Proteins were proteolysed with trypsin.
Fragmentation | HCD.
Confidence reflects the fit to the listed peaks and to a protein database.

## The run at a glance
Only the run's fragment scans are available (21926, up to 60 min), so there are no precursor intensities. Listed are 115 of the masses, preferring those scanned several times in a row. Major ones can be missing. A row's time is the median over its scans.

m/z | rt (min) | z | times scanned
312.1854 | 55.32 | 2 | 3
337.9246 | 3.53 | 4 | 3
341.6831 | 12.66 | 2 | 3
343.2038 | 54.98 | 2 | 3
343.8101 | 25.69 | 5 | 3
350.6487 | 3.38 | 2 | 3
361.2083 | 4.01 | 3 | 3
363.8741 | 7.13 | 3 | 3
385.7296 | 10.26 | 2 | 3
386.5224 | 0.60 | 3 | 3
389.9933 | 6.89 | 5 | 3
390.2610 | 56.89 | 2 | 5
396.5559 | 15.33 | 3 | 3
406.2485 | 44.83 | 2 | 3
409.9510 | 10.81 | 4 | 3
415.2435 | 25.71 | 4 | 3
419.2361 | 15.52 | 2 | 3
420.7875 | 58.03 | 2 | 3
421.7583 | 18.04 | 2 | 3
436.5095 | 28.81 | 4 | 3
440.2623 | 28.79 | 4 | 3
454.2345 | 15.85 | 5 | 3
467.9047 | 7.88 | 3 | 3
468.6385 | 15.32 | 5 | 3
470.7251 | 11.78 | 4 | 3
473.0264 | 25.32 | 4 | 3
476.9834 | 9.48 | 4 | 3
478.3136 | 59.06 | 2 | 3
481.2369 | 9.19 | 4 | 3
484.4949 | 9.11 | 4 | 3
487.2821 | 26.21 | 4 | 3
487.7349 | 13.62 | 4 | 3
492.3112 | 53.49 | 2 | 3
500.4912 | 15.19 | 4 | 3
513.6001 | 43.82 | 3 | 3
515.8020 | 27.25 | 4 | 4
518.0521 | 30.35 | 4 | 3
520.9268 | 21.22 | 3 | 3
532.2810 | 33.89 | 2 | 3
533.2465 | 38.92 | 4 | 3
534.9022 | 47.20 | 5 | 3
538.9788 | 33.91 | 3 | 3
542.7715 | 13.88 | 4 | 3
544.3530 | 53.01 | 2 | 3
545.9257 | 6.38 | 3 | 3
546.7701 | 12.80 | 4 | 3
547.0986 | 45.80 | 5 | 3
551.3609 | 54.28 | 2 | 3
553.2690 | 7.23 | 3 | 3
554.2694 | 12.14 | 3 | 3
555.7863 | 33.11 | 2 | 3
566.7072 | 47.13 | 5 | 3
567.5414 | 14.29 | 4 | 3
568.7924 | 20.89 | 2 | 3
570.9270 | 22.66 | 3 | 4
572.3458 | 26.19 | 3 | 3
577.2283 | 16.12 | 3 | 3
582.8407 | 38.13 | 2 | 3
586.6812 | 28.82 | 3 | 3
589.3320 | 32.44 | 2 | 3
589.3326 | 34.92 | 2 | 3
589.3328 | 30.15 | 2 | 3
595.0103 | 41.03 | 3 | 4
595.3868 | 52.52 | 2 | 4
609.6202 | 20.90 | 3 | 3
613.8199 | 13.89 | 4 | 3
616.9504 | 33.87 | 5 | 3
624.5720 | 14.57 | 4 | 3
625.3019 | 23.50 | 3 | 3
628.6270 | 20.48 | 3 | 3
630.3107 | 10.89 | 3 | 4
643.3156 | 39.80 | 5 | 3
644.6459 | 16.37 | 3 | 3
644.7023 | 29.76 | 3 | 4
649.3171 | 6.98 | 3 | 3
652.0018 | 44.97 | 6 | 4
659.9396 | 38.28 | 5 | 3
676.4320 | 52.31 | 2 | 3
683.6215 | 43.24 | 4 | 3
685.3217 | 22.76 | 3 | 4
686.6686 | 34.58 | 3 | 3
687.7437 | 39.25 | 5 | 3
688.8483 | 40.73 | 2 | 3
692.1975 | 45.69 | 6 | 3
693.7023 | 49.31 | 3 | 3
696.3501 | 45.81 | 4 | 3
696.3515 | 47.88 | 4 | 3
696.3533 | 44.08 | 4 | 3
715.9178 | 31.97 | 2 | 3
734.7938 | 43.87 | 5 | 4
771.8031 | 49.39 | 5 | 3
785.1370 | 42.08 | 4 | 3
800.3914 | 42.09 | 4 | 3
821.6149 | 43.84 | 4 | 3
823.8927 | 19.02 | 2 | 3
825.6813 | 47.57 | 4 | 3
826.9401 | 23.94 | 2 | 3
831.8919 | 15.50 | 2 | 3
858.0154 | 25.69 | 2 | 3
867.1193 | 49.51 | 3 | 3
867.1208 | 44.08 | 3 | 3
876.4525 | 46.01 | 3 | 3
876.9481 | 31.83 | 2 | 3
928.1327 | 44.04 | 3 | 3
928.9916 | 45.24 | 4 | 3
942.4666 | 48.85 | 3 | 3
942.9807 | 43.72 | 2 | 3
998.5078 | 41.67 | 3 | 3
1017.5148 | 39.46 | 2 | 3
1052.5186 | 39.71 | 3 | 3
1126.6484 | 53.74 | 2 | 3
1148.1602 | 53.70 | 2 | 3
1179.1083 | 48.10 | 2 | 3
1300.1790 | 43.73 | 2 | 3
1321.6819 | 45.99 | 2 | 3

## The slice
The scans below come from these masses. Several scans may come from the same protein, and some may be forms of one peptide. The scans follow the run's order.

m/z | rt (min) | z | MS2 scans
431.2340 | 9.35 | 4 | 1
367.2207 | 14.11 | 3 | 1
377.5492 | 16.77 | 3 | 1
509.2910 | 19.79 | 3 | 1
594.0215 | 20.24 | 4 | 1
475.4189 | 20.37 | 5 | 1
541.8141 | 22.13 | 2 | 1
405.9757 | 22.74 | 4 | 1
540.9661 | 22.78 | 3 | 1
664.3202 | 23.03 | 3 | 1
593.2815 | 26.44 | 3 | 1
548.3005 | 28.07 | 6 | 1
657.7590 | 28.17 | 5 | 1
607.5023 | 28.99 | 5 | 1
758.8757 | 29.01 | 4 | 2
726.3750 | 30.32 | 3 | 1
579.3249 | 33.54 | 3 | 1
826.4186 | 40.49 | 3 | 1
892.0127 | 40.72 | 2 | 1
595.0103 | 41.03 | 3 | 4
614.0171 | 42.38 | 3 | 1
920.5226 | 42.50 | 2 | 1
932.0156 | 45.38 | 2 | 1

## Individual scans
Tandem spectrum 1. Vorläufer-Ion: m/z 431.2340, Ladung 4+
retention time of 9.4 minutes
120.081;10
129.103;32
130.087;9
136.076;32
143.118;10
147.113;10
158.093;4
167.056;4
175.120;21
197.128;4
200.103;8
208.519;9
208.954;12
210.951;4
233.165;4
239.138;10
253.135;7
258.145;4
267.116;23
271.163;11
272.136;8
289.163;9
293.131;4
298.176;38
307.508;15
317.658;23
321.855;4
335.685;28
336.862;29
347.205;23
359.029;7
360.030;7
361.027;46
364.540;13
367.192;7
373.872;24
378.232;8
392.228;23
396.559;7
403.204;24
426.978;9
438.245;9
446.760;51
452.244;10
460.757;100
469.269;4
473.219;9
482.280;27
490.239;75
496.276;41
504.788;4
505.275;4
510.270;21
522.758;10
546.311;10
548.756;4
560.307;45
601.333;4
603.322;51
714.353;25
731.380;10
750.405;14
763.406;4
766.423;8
Ion assignments: y1 +R 175.120; y2 +N 289.163; y3 +N 403.204; y4 +S 490.239; y5 +L 603.322; y6 +Q 731.380; b4++ 271.163; b5++ +E 335.685; b6++ +L 392.228; b7++ +H 460.757; b7+++ 307.508; b8++ +A 496.276; b9++ +Q 560.307; b9+++ 373.872; y1-NH3 158.093; y2-NH3 272.136; y6-NH3 714.353; b6-NH3 766.423; b7-NH3++ 452.244; precursor-NH3++++ 426.978; internal AQ 200.103
Matches:
* IRRDELHAQLSNNR	firm, 99%

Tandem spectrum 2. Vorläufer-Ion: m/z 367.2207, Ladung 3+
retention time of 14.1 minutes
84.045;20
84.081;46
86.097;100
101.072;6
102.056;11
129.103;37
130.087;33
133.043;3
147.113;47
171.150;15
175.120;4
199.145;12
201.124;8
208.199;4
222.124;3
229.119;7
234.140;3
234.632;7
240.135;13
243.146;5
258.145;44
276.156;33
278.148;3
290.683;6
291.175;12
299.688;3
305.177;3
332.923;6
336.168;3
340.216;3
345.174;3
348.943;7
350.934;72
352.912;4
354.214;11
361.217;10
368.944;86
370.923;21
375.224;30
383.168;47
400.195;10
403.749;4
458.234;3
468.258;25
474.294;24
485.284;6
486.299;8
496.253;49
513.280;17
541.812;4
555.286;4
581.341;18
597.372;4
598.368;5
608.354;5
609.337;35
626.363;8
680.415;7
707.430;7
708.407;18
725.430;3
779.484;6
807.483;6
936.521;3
Ion assignments: y1 +K 147.113; y2 +E 276.156; y3 +V 375.224; y4 +V 474.294; y8++ 486.299; b3 +QDR 400.195; b4 +L 513.280; b5 +I 626.363; b6 +V 725.430; y1-H2O 129.103; y1-NH3 130.087; y2-H2O 258.145; b3-NH3 383.168; b4-NH3 496.253; b5-H2O 608.354; b5-NH3 609.337; b6-NH3 708.407; b6-H2O++ 354.214; b7-H2O++ 403.749; b8-NH3 936.521; a1 101.072; a4 485.284; a5 598.368; precursor-H2O+++ 361.217; internal VV-CO 171.150; internal VV 199.145; internal VE-CO 201.124; internal VE 229.119; imm. E-H2O 84.045; imm. K-NH3 84.081; imm. L/I 86.097; imm. E 102.056
Matches:
* QDRLIVVEK	firm, 99%

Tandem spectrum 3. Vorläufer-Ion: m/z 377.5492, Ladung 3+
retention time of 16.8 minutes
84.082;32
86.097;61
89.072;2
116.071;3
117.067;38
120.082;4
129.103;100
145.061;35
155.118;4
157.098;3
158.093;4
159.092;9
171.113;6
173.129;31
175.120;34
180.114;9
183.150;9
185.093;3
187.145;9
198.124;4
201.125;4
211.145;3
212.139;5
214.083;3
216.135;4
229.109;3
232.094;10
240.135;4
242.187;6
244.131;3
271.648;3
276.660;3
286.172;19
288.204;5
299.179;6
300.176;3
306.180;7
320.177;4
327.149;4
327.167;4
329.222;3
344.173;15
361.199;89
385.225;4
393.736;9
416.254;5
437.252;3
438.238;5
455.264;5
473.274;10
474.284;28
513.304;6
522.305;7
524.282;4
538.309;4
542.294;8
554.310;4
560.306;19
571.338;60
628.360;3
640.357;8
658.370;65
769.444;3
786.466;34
Ion assignments: y1 +R 175.120; y2 +W 361.199; y3 +I 474.284; y4 +P 571.338; y4++ 286.172; y5 +S 658.370; y6 +K 786.466; y6++ 393.736; y9++ +GSI 522.305; b2 +SG 145.061; b3 +S 232.094; b5 +IK 473.274; b6 +S 560.306; y1-NH3 158.093; y2-NH3 344.173; y4-NH3 554.310; y5-H2O 640.357; y6-NH3 769.444; y6-NH3++ 385.225; y9-H2O++ 513.304; b3-H2O 214.083; b4-H2O 327.167; b5-H2O 455.264; b6-H2O 542.294; b6-H2O++ 271.648; b7-H2O++ 320.177; a2 117.067; internal SP-CO 157.098; internal SI-CO 173.129; internal PI-CO 183.150; internal SP 185.093; internal KS-H2O 198.124; internal SI 201.125; internal PI 211.145; internal KS 216.135; internal IK 242.187; internal SIK 329.222; internal SIKS 416.254; imm. K-NH3 84.082; imm. L/I 86.097; imm. W 159.092
Matches:
* SGSIKSPIWR	firm, 99%

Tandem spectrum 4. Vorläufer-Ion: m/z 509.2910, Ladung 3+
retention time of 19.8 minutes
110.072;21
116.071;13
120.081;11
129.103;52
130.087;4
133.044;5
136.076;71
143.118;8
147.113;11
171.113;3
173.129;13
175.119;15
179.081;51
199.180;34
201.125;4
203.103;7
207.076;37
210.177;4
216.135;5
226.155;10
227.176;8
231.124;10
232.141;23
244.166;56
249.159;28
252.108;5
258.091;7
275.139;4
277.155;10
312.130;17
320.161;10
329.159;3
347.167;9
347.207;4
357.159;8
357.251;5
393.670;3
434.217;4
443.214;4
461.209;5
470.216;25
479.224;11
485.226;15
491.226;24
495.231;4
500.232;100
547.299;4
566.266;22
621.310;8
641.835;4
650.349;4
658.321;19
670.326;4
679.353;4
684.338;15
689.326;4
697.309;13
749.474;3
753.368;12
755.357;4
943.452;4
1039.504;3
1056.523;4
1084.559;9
Ion assignments: y1 +K 147.113; y2 +P 244.166; y3 +L 357.251; y9 1084.559; y11++ +SK 650.349; b2 +LL 227.176; b9 1056.523; y1-H2O 129.103; y1-NH3 130.087; y2-H2O 226.155; y11-NH3++ 641.835; b9-NH3 1039.504; a2 199.180
Matches:
* LLSKQNEENLLPK	firm, 99%

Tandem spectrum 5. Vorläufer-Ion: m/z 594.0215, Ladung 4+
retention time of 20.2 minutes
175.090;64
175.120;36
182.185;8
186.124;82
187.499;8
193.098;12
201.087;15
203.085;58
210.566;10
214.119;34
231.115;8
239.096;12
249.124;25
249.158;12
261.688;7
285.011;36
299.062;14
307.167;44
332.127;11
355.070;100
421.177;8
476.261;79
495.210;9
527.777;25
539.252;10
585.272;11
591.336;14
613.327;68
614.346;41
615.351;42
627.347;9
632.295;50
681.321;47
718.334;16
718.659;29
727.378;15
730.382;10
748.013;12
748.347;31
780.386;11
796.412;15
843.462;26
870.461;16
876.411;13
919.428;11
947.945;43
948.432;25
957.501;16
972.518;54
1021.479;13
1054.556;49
Ion assignments: y1 +R 175.120; y4 +GLM 476.261; y5 +H 613.327; y5++ 307.167; y8 +GSL 870.461; y9 +S 957.501; y10 +P 1054.556; y10++ 527.777; y13++ +RNE 727.378; y16++ +SC[+57.0215]H 919.428; y17++ +G 947.945; y17+++ 632.295; y18++ +F 1021.479; y18+++ 681.321; y20+++ +AE 748.013; b2 +MA 203.085; b3 +E 332.127; y7-NH3 796.412; a2 175.090; internal AE 201.087; y20+++ iso1 748.347
Matches:
* MAEFGSC[+57.0215]HRNEPSGSLHGLMR	firm, 99%

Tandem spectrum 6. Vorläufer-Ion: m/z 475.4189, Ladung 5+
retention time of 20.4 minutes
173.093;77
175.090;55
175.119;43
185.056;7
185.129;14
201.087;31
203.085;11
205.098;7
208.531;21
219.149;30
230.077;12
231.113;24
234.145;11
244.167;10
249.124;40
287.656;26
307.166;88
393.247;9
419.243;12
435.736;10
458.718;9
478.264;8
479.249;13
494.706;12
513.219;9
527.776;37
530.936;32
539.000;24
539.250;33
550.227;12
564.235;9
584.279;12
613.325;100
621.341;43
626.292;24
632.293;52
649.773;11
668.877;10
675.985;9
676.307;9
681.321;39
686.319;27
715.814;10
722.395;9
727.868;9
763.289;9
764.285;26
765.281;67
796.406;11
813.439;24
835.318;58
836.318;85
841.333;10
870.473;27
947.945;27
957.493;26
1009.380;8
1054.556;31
The same neutral mass as scan 5, at another charge and at about the same time. The peaks in common include that scan's y5, y5++, y9, y10, y10++, y17++, y17+++ and y18+++.
Ion assignments: y1 +R 175.119; y3 +LM 419.243; y5 +HG 613.325; y5++ 307.166; y7 +SL 813.439; y8++ +G 435.736; y9 +S 957.493; y9++ 479.249; y10 +P 1054.556; y10++ 527.776; y14+++ 530.936; y15+++ +C[+57.0215] 584.279; y17++ +GS 947.945; y17+++ 632.293; y18+++ +F 681.321; b2 +MA 203.085; y7-NH3 796.406; a2 175.090; internal AE-CO 173.093; internal AE 201.087; internal FG 205.098
Matches:
* MAEFGSC[+57.0215]HRNEPSGSLHGLMR	firm, 99%

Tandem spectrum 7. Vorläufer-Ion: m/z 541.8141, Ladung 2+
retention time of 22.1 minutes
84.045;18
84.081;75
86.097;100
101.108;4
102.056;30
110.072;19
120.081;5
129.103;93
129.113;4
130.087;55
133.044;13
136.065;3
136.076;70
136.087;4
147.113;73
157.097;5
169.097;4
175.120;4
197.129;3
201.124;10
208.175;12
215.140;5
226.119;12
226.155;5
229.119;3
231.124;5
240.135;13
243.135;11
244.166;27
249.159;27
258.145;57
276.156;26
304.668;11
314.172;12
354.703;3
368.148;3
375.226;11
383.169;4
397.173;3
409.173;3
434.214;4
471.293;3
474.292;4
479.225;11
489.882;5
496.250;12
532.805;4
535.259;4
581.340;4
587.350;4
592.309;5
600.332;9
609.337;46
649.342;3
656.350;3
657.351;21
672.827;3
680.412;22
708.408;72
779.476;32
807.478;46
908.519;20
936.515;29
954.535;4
Relative to scan 2, this peptide measures about 17.03 Da lighter. The peaks in common include scan 2's y1, y2, y3 and y4. Moved by the same mass: scan 2's b3 to 383.169, b4 to 496.250, b5 to 609.337, b6 to 708.408.
Ion assignments: y1 +K 147.113; y2 +E 276.156; y3 +V 375.226; y4 +V 474.292; b3 +[-17.0265]-QDR 383.169; b4 +L 496.250; b5 +I 609.337; b6 +V 708.408; b6++ 354.703; b7 +V 807.478; b8 +E 936.515; y1-H2O 129.103; y1-NH3 130.087; y2-H2O 258.145; b4-NH3 479.225; b5-NH3 592.309; a1 84.045; a5 581.340; a6 680.412; a7 779.476; a8 908.519; precursor-H2O++ 532.805; internal VE-CO 201.124; internal VE 229.119; imm. K-NH3 84.081; imm. L/I 86.097; imm. K 101.108; imm. E 102.056; imm. R 129.113
Matches:
* [-17.0265]-QDRLIVVEK	firm, 99%

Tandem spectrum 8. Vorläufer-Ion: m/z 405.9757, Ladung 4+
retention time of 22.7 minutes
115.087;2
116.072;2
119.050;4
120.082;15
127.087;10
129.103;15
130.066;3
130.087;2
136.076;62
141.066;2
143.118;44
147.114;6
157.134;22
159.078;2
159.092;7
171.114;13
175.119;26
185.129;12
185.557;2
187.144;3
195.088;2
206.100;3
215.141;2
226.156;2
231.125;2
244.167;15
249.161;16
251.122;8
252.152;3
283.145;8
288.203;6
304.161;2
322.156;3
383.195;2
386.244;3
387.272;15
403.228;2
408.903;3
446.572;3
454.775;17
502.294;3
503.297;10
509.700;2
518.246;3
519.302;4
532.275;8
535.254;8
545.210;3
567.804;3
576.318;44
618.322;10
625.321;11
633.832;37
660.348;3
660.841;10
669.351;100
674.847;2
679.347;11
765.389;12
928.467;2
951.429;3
Ion assignments: y1 +R 175.119; y2 +L 288.203; y3 +V 387.272; y4 +D 502.294; y6++ +LR 386.244; y7++ +H 454.775; y9++ +NE 576.318; y10++ +D 633.832; y11++ +A 669.351; y11+++ 446.572; b2 +LA 185.129; y9-NH3++ 567.804; y10-NH3++ 625.321; y11-H2O++ 660.348; y11-NH3++ 660.841; a2 157.134; internal AV-CO 143.118; internal AV 171.114
Matches:
* LAVADNEHLRDVLR	firm, 99%

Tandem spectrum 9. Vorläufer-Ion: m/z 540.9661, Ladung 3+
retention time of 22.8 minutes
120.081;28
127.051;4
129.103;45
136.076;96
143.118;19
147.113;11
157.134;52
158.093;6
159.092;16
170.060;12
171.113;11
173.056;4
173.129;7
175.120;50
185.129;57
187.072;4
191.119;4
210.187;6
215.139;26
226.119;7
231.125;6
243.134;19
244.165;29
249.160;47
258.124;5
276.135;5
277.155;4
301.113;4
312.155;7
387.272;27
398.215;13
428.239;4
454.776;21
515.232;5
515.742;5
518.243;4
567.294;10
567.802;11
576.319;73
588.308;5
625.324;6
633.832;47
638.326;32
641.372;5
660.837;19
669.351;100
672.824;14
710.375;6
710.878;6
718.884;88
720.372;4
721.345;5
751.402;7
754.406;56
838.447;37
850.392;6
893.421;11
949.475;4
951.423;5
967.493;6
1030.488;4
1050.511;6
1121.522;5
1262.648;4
Same neutral mass as scan 8, in a different charge state and at about the same time. Shared peaks include scan 8's b2, y1, y3, y7++, y9++, y10++ and y11++.
Ion assignments: y1 +R 175.120; y3 +VL 387.272; y7++ 454.776; y9++ +NE 576.319; y10++ +D 633.832; y11++ +A 669.351; y12++ +V 718.884; y13++ +A 754.406; b2 +LA 185.129; y1-NH3 158.093; y5-NH3 641.372; y9-NH3++ 567.802; y10-NH3++ 625.324; y11-NH3++ 660.837; y12-NH3++ 710.375; a2 157.134; internal AV-CO 143.118; internal AV 171.113; internal AD 187.072; internal ADN 301.113; y12-NH3++ iso1 710.878
Matches:
* LAVADNEHLRDVLR	firm, 99%

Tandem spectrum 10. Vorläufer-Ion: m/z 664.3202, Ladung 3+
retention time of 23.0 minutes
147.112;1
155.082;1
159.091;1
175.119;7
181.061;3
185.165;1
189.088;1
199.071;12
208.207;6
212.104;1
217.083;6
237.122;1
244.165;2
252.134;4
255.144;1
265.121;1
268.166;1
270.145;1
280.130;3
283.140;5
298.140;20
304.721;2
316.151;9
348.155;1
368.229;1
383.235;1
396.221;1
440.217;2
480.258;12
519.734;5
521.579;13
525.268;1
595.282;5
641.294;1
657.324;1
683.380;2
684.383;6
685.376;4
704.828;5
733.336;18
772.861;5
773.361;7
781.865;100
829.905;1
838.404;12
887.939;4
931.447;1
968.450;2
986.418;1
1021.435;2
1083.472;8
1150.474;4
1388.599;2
Ion assignments: y1 +R 175.119; y4 +YAA 480.258; y5 +D 595.282; y5++ 298.140; y9++ 519.734; y13++ 704.828; y14++ +G 733.336; y15++ +P 781.865; y16++ +L 838.404; y17++ +V 887.939; y18++ +S 931.447; b2 +ES 217.083; b3 +V 316.151; y9-NH3 1021.435; y10-NH3 1150.474; y15-H2O++ 772.861; y15-NH3++ 773.361; y16-NH3++ 829.905; b2-H2O 199.071; a2 189.088; internal PG 155.082; internal PGG 212.104; internal LPG 268.166; internal PGGA 283.140; internal PGGAIE 525.268
Matches:
* ESVLPGGAIEGDRDDYAAR	firm, 99%

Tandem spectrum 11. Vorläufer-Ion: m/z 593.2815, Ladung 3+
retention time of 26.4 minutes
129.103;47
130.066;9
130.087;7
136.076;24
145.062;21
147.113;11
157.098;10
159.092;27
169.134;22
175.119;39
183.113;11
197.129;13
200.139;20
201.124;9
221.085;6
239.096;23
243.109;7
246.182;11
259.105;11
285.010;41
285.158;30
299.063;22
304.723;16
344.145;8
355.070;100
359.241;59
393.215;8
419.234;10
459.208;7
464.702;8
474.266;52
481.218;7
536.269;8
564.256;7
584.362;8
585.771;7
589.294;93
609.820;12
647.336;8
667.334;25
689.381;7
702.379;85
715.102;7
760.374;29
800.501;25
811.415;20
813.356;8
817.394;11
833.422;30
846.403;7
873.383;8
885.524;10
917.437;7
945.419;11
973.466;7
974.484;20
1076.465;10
Ion assignments: y1 +R 175.119; y3 +IA 359.241; y4 +D 474.266; y5 +D 589.294; y6 +I 702.379; y7 +M 833.422; y10++ +RQT 609.820; y11++ +D 667.334; y12++ +W 760.374; y13++ +N 817.394; b2 +SG 145.062; b3 +N 259.105; b8 945.419; b9 +M 1076.465; y8-NH3 917.437; b8-NH3++ 464.702; internal IDD 344.145; imm. W 159.092
Matches:
* SGNWDRQTMIDDIAR	firm, 99%

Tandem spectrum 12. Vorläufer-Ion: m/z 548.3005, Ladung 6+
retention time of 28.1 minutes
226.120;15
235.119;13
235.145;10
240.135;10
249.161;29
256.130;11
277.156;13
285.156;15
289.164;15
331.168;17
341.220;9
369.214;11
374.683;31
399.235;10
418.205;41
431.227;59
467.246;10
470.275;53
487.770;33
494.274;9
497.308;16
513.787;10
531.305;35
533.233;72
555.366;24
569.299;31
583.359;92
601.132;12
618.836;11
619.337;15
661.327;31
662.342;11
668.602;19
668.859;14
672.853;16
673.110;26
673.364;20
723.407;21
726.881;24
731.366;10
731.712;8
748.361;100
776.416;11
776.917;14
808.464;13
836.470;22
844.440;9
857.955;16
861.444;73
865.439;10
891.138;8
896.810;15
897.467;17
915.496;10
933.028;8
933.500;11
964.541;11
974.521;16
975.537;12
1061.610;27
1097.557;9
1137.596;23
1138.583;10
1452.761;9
Ion assignments: y3 +GGR 289.164; y4 +E 418.205; y5 +D 533.233; y6 +K 661.327; y6++ 331.168; y7 +S 748.361; y7++ 374.683; y8 +L 861.444; y8++ 431.227; y9 +I 974.521; y9++ 487.770; y10 +Y 1137.596; y10++ 569.299; y11++ +V 618.836; y13++ +SE 726.881; y19+++ 731.366; y24+++ 896.810; b3 +GQV 285.156; internal PH 235.119; internal YI-CO 249.161; internal PGT 256.130; internal YI 277.156; internal QVL 341.220; internal PGTI 369.214; internal PGTIK 497.308; y11++ iso1 619.337
Matches:
* GQVLAKPGTIKPHTKFESEVYILSKDEGGR	good, 90%

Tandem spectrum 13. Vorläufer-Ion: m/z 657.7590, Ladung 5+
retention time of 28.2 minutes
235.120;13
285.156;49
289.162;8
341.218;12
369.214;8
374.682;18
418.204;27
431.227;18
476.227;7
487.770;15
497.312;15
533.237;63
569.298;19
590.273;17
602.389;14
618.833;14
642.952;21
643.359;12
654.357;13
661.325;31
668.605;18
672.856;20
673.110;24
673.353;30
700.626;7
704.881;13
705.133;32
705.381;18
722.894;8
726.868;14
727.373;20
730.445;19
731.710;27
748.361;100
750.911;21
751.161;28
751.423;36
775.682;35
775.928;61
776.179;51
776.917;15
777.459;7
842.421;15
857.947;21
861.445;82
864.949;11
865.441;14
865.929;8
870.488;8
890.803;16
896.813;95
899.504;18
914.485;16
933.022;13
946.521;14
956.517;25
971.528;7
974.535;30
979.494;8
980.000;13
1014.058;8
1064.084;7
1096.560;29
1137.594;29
Same neutral mass as scan 12, in a different charge state and at about the same time. Shared peaks include scan 12's y8++, y9, y9++, y10, y10++, y11++, y13++ and y24+++.
Ion assignments: y3 +GGR 289.162; y4 +E 418.204; y5 +D 533.237; y6 +K 661.325; y7 +S 748.361; y7++ 374.682; y8 +L 861.445; y8++ 431.227; y9 +I 974.535; y9++ 487.770; y10 +Y 1137.594; y10++ 569.298; y11++ +V 618.833; y13++ +SE 726.868; y17++ 979.494; y19++ +PH 1096.560; y24+++ 896.813; b3 +GQV 285.156; b26+++ 956.517; precursor-NH3^5 654.357; internal PH 235.120; internal QVL 341.218; internal PGTI 369.214; internal PGTIK 497.312; y13++ iso1 727.373; y17++ iso1 980.000
Matches:
* GQVLAKPGTIKPHTKFESEVYILSKDEGGR	good, 90%

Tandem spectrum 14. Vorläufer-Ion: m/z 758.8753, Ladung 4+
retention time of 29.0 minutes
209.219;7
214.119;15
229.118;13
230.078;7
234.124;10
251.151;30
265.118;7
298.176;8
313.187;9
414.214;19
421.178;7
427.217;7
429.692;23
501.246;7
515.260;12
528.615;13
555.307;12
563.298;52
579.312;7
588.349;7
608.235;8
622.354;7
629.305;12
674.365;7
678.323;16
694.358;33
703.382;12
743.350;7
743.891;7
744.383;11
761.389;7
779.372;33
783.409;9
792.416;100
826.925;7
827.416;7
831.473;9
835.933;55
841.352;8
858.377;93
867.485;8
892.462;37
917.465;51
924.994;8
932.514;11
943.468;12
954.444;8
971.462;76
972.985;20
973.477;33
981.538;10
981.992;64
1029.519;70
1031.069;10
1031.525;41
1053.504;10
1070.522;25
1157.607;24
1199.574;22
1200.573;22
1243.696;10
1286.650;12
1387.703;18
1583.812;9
Ion assignments: y5 563.298; y6 +D 678.323; y7 +T 779.372; y8 +L 892.462; y9 +H 1029.519; y9++ 515.260; y10 +K 1157.607; y10++ 579.312; y11 +E 1286.650; y12 +T 1387.703; y12++ 694.358; y13++ +V 743.891; y14 +P 1583.812; y14++ 792.416; y14+++ 528.615; y15++ +S 835.933; y16++ +Y 917.465; y17++ +E 981.992; y18++ +V 1031.525; b2 +IH 251.151; b3 +Y 414.214; b4 +S 501.246; b5 +Q 629.305; b6 +N 743.350; b7 +D 858.377; b7++ 429.692; b8 +L 971.462; b9 +V 1070.522; b10 +E 1199.574; y14-H2O++ 783.409; y15-H2O++ 826.925; y15-NH3++ 827.416; y17-H2O++ 972.985; y17-NH3++ 973.477; b7-NH3 841.352; b7-NH3++ 421.178; b8-NH3 954.444; b9-NH3 1053.504; a8 943.468; internal DL 229.118; internal ND 230.078; internal PVT 298.176; internal PVTE 427.217; b10 iso1 1200.573
Matches:
* IHYSQNDLVEYSPVTEKHLTDGMTVR	firm, 99%

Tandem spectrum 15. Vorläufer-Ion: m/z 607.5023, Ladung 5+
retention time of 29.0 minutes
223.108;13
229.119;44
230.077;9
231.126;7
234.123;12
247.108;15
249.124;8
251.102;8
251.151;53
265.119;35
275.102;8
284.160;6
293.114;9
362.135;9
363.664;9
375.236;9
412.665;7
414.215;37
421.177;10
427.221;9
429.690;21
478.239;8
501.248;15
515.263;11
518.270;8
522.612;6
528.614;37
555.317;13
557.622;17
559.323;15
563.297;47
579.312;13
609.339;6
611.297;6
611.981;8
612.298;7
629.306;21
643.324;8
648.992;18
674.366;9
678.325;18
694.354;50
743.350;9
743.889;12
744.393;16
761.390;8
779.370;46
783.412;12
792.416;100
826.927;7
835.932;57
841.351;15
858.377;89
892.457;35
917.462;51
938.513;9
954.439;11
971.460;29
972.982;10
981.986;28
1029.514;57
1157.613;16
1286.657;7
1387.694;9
Ion assignments: y3 +TVR 375.236; y5 +GM 563.297; y6 +D 678.325; y7 +T 779.370; y8 +L 892.457; y9 +H 1029.514; y9++ 515.263; y10 +K 1157.613; y10++ 579.312; y11 +E 1286.657; y12 +T 1387.694; y12++ 694.354; y13++ +V 743.889; y14++ +P 792.416; y14+++ 528.614; y15++ +S 835.932; y15+++ 557.622; y16++ +Y 917.462; y16+++ 611.981; y17++ +E 981.986; b2 +IH 251.151; b3 +Y 414.215; b4 +S 501.248; b5 +Q 629.306; b6 +N 743.350; b7 +D 858.377; b7++ 429.690; b8 +L 971.460; y14-H2O++ 783.412; y15-H2O++ 826.927; y17-H2O++ 972.982; b5-H2O 611.297; b6-NH3++ 363.664; b7-NH3 841.351; b7-NH3++ 421.177; b8-NH3 954.439; internal YS-CO 223.108; internal DL 229.119; internal ND 230.077; internal YS 251.102; internal EY-CO 265.119; internal EY-H2O 275.102; internal SPV 284.160; internal EY 293.114; internal PVTE 427.221; internal PVTEK 555.317; b5-H2O iso1 612.298; y13++ iso1 744.393
Matches:
* IHYSQNDLVEYSPVTEKHLTDGMTVR as its M+1 isotope	firm, 99%

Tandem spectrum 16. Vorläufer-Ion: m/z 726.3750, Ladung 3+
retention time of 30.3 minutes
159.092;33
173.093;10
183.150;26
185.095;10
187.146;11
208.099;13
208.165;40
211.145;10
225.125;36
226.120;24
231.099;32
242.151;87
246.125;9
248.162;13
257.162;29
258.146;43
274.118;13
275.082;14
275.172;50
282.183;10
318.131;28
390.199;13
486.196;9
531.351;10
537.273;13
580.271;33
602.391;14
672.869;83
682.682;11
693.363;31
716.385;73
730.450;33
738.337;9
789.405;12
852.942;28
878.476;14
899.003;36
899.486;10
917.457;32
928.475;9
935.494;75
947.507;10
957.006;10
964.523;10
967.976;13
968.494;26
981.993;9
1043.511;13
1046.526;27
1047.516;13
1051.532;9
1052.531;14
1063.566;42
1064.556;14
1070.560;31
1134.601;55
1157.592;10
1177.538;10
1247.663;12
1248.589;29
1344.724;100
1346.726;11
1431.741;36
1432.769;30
Ion assignments: y2 +QK 275.172; y3 +D 390.199; y4 +F 537.273; y6 +GV 693.363; y8 +GK 878.476; y9 +G 935.494; y10 +Q 1063.566; y11 +A 1134.601; y12 +L 1247.663; y13 +P 1344.724; y13++ 672.869; y14 +S 1431.741; y14++ 716.385; y16++ +SW 852.942; y17++ +E 917.457; y18++ +T 967.976; b2 +IQ 242.151; y2-H2O 257.162; y2-NH3 258.146; y10-NH3 1046.526; b2-NH3 225.125; internal PL-CO 183.150; internal PL 211.145; internal TE 231.099; internal SW-CO 246.125; internal SW 274.118; internal PLA 282.183; internal TES 318.131; imm. W 159.092
Matches:
* IQTESWSPLAQGGKGVFDQK as its M+1 isotope	firm, 99%

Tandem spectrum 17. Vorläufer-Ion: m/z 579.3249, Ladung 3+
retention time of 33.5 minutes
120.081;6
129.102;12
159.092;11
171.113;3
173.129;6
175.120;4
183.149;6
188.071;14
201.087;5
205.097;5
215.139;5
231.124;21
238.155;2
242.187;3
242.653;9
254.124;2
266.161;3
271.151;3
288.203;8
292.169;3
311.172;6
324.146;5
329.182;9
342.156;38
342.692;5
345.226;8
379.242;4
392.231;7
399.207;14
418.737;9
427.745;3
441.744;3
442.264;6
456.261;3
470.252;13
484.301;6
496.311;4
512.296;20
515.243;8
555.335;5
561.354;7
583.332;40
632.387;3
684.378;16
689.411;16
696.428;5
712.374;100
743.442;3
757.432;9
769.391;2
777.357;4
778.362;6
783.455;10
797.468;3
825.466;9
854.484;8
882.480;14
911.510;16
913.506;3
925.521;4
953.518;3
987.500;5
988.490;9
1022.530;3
Ion assignments: y1 +W 205.097; y2 +H 342.156; y3 +K 470.252; y5 +LI 696.428; y6 +S 783.455; y6++ 392.231; y7 +A 854.484; y7++ 427.745; y8 +G 911.510; y8++ 456.261; b2 +NR 271.151; b3 +Q 399.207; b4 +I 512.296; b5 +A 583.332; b5++ 292.169; b6 +E 712.374; b7 +I 825.466; b8 +G 882.480; b8++ 441.744; b9 +A 953.518; y2-H2O 324.146; y7-H2O++ 418.737; b2-NH3 254.124; b10-H2O 1022.530; b14-H2O++ 757.432; a4 484.301; a5 555.335; a6 684.378; a7 797.468; a9 925.521; internal IG 171.113; internal AE 201.087; internal IK 242.187; internal KH 266.161; internal IGAS 329.182; imm. W 159.092
Matches:
* NRQIAEIGASLIKHW	firm, 99%

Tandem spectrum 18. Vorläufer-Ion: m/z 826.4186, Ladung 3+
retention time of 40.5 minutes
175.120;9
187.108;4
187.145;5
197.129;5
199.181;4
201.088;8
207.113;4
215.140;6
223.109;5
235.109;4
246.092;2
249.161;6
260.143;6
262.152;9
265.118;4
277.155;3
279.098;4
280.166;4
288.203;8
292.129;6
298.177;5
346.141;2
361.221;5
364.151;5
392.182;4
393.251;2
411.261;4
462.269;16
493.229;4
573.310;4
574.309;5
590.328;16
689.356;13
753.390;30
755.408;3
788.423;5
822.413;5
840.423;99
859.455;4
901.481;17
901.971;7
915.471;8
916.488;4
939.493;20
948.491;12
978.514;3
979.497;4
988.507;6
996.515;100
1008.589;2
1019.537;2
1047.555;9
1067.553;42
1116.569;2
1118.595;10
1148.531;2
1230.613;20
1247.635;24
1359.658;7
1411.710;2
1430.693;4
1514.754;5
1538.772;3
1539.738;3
Ion assignments: y1 +R 175.120; y2 +S 262.152; y3 +V 361.221; y4 +T 462.269; y5 +Q 590.328; y6 +Y 753.390; y7 +S 840.423; y8 +V 939.493; y9 +G 996.515; y10 +A 1067.553; y11 +Y 1230.613; y12 +E 1359.658; y13 +A 1430.693; b2 +MK 260.143; b8 948.491; b9 +V 1047.555; b10 +A 1118.595; b11 +E 1247.635; b14 +YAG 1538.772; y7-H2O 822.413; y9-H2O 978.514; y9-NH3 979.497; internal VS 187.108; internal TL-CO 187.145; internal PV 197.129; internal AE 201.088; internal YA-CO 207.113; internal TL 215.140; internal YA 235.109; internal LY-CO 249.161; internal LY 277.155; internal YD 279.098; internal PVT-H2O 280.166; internal YQ 292.129; internal PVT 298.177; internal AEY-H2O 346.141; internal AEY 364.151; internal LYD 392.182; internal PVTL 411.261; internal TLYD 493.229; internal PVTLYD 689.356
Matches:
* MKPVTLYDVAEYAGVSYQTVSR	firm, 99%

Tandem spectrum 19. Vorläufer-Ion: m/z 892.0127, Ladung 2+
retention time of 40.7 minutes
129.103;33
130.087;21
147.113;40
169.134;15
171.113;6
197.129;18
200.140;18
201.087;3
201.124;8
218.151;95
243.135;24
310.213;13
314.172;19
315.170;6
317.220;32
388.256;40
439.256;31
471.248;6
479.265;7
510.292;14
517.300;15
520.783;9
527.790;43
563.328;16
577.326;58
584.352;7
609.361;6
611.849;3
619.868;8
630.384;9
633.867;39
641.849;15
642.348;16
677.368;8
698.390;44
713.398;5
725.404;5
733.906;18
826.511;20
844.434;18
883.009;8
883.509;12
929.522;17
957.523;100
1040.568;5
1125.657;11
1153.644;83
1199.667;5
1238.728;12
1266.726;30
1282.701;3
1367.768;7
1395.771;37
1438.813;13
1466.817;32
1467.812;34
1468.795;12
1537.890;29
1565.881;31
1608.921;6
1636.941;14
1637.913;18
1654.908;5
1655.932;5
Ion assignments: y1 +K 147.113; y2 +A 218.151; y3 +V 317.220; y4 +A 388.256; y5 +E 517.300; y6 +L 630.384; y8 +PV 826.511; y11 +EML 1199.667; b2 +IS 201.124; b3 +N 315.170; b5 +IR 584.352; b6 +E 713.398; b7 +M 844.434; b8 +L 957.523; b8++ 479.265; b9++ +P 527.790; b10 +V 1153.644; b10++ 577.326; b11 +L 1266.726; b11++ 633.867; b12 +E 1395.771; b12++ 698.390; b13 +A 1466.817; b13++ 733.906; b14 +V 1565.881; y1-H2O 129.103; y1-NH3 130.087; y2-H2O 200.140; a8 929.522; a11 1238.728; a12 1367.768; a13 1438.813; a14 1537.890; precursor-H2O++ 883.009; precursor-NH3++ 883.509; internal PV-CO 169.134; internal AV 171.113; internal PV 197.129; internal EA 201.087; internal LE 243.135; internal LPV 310.213; internal LEA 314.172; internal PVLE 439.256; internal PVLEA 510.292; internal PVLEAV 609.361; b13 iso1 1467.812
Matches:
* ISNIREMLPVLEAVAK	firm, 99%

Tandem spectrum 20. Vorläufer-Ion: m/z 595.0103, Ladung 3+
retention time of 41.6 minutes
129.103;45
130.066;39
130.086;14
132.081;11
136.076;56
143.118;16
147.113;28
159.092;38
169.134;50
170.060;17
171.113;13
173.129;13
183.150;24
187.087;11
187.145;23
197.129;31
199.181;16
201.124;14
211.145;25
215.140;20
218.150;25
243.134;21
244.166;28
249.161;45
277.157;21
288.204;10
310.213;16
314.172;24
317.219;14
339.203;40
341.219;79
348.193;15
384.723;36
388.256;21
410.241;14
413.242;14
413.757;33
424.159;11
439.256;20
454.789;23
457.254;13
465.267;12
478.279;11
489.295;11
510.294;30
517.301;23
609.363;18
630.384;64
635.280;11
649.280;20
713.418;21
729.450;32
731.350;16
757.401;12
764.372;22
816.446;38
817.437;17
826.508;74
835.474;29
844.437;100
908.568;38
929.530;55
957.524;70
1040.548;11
Same neutral mass as scan 19, in a different charge state. Recurring here: scan 19's b8, y1, y2, y3, y4, y5, y6 and y8.
Ion assignments: y1 +K 147.113; y2 +A 218.150; y3 +V 317.219; y4 +A 388.256; y5 +E 517.301; y6 +L 630.384; y7 +V 729.450; y8 +P 826.508; y8++ 413.757; y15++ 835.474; b2 +IS 201.124; b7 844.437; b8 +L 957.524; y1-H2O 129.103; y1-NH3 130.086; b4-H2O 410.241; b6-H2O++ 348.193; a2 173.129; a7 816.446; a8 929.530; internal LPV 310.213; internal LEA 314.172; internal VLEA 413.242; internal PVLE 439.256; internal PVLEA 510.294; internal PVLEAV 609.363
Matches:
* ISNIREMLPVLEAVAK	firm, 99%

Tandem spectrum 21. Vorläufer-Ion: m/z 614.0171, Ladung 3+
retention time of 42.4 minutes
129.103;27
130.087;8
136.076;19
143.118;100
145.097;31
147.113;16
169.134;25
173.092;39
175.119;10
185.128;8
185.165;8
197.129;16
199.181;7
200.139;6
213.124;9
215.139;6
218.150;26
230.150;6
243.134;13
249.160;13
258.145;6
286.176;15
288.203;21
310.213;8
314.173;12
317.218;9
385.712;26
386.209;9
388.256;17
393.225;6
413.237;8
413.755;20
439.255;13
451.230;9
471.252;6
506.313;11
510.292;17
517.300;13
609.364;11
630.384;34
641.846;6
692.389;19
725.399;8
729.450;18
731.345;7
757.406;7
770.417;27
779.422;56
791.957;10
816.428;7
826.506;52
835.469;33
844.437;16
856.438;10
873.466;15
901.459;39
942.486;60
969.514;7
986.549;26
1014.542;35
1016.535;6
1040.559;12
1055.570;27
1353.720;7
Relative to scan 19, this peptide measures about 57.02 Da heavier. Shared peaks include scan 19's y1, y2, y3, y4, y5, y6 and y8. Shifted by that mass: scan 19's b2 to 258.145, b6 to 770.417, b7 to 901.459, b8 to 1014.542.
Ion assignments: y1 +K 147.113; y2 +A 218.150; y3 +V 317.218; y4 +A 388.256; y5 +E 517.300; y6 +L 630.384; y7 +V 729.450; y8 +P 826.506; y8++ 413.755; y14++ 791.957; y15++ +S 835.469; b2 +[+57.0215]-IS 258.145; b6 770.417; b6++ 385.712; b7 +M 901.459; b7++ 451.230; b8 +L 1014.542; y1-H2O 129.103; y1-NH3 130.087; y2-H2O 200.139; a1 143.118; a2 230.150; a7 873.466; a8 986.549; internal PV-CO 169.134; internal PV 197.129; internal LE-CO 215.139; internal LE 243.134; internal LPV 310.213; internal LEA 314.173; internal VLEA 413.237; internal PVLE 439.255; internal PVLEA 510.292; internal PVLEAV 609.364
Matches:
* [+57.0215]-ISNIREMLPVLEAVAK	good, 85%

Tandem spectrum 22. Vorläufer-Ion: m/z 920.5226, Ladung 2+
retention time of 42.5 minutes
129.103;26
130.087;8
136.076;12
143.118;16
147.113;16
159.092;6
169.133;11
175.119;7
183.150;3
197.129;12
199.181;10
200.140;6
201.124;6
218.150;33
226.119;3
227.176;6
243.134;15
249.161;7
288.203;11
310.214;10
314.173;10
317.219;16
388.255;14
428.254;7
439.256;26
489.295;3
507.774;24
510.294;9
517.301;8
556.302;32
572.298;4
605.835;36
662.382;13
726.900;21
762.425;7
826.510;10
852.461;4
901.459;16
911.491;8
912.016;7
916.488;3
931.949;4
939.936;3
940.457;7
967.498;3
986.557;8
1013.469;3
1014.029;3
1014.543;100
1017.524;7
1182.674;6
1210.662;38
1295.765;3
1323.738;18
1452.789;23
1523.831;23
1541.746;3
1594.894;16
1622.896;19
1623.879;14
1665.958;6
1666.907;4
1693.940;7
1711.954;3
Ion assignments: y1 +K 147.113; y2 +A 218.150; y3 +V 317.219; y4 +A 388.255; y5 +E 517.301; y8 +PVL 826.510; b2 +IS 201.124; b4 +NI 428.254; b7 +RE[+57.0215]M 901.459; b8 +L 1014.543; b8++ 507.774; b9++ +P 556.302; b10 +V 1210.662; b10++ 605.835; b11 +L 1323.738; b11++ 662.382; b12 +E 1452.789; b12++ 726.900; b13 +A 1523.831; b13++ 762.425; b14 +V 1622.896; b15 +A 1693.940; y1-H2O 129.103; y1-NH3 130.087; y2-H2O 200.140; a10 1182.674; a14 1594.894; precursor-NH3++ 912.016; internal PV-CO 169.133; internal PV 197.129; internal LE 243.134; internal LPV 310.214; internal LEA 314.173; internal PVLE 439.256; internal PVLEA 510.294
Matches:
* ISNIRE[+57.0215]MLPVLEAVAK	tentative, 40%
* ISNIREM[+57.0215]LPVLEAVAK	speculative, 25%

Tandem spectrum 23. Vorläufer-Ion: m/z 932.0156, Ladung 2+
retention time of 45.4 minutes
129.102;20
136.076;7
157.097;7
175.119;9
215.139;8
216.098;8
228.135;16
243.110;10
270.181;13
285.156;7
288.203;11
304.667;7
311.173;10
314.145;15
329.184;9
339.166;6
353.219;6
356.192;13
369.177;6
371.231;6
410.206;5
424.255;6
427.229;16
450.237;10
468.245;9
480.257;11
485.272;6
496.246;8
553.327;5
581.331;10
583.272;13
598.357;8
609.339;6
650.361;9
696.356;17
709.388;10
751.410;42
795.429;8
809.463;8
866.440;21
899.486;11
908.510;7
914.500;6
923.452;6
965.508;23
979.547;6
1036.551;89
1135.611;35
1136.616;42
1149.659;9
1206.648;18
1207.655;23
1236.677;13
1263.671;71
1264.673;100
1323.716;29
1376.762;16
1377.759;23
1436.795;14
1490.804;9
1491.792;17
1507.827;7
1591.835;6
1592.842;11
Ion assignments: y4 496.246; y5 +S 583.272; y6 +L 696.356; y7 +V 795.429; y8 +L 908.510; y9 +A 979.547; y10 +G 1036.551; y11 +I 1149.659; y12 +S 1236.677; y13 +S 1323.716; y14 +L 1436.795; y15 +A 1507.827; b2 +IN 228.135; b3 +Q 356.192; b4 +A 427.229; y1-H2O 129.102; y15-NH3 1490.804; b3-NH3 339.166; b4-NH3 410.206; b6-H2O 609.339; b8-H2O 809.463; internal NQA 314.145; internal SIGA 329.184; imm. Y 136.076
Matches:
* INQALSSIGALVLSDYAK	firm, 99%

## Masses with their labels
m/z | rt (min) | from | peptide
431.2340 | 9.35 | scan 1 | IRRDELHAQLSNNR
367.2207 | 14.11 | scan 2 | QDRLIVVEK
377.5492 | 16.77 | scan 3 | SGSIKSPIWR
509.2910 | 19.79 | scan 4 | LLSKQNEENLLPK
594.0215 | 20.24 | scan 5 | MAEFGSC[+57.0215]HRNEPSGSLHGLMR
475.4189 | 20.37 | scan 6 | MAEFGSC[+57.0215]HRNEPSGSLHGLMR
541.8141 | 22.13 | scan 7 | [-17.0265]-QDRLIVVEK
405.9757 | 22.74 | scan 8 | LAVADNEHLRDVLR
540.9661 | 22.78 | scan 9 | LAVADNEHLRDVLR
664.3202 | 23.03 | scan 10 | ESVLPGGAIEGDRDDYAAR
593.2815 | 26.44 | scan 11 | SGNWDRQTMIDDIAR
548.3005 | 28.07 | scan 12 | GQVLAKPGTIKPHTKFESEVYILSKDEGGR
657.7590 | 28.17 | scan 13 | GQVLAKPGTIKPHTKFESEVYILSKDEGGR
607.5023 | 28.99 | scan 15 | IHYSQNDLVEYSPVTEKHLTDGMTVR as its M+1 isotope
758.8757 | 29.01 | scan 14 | IHYSQNDLVEYSPVTEKHLTDGMTVR
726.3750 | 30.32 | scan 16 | IQTESWSPLAQGGKGVFDQK as its M+1 isotope
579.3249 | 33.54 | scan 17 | NRQIAEIGASLIKHW
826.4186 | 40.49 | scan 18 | MKPVTLYDVAEYAGVSYQTVSR
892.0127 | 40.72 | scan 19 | ISNIREMLPVLEAVAK
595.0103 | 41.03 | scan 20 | ISNIREMLPVLEAVAK
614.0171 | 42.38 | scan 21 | [+57.0215]-ISNIREMLPVLEAVAK
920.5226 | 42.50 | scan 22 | ISNIRE[+57.0215]MLPVLEAVAK (only a guess)
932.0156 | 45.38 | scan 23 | INQALSSIGALVLSDYAK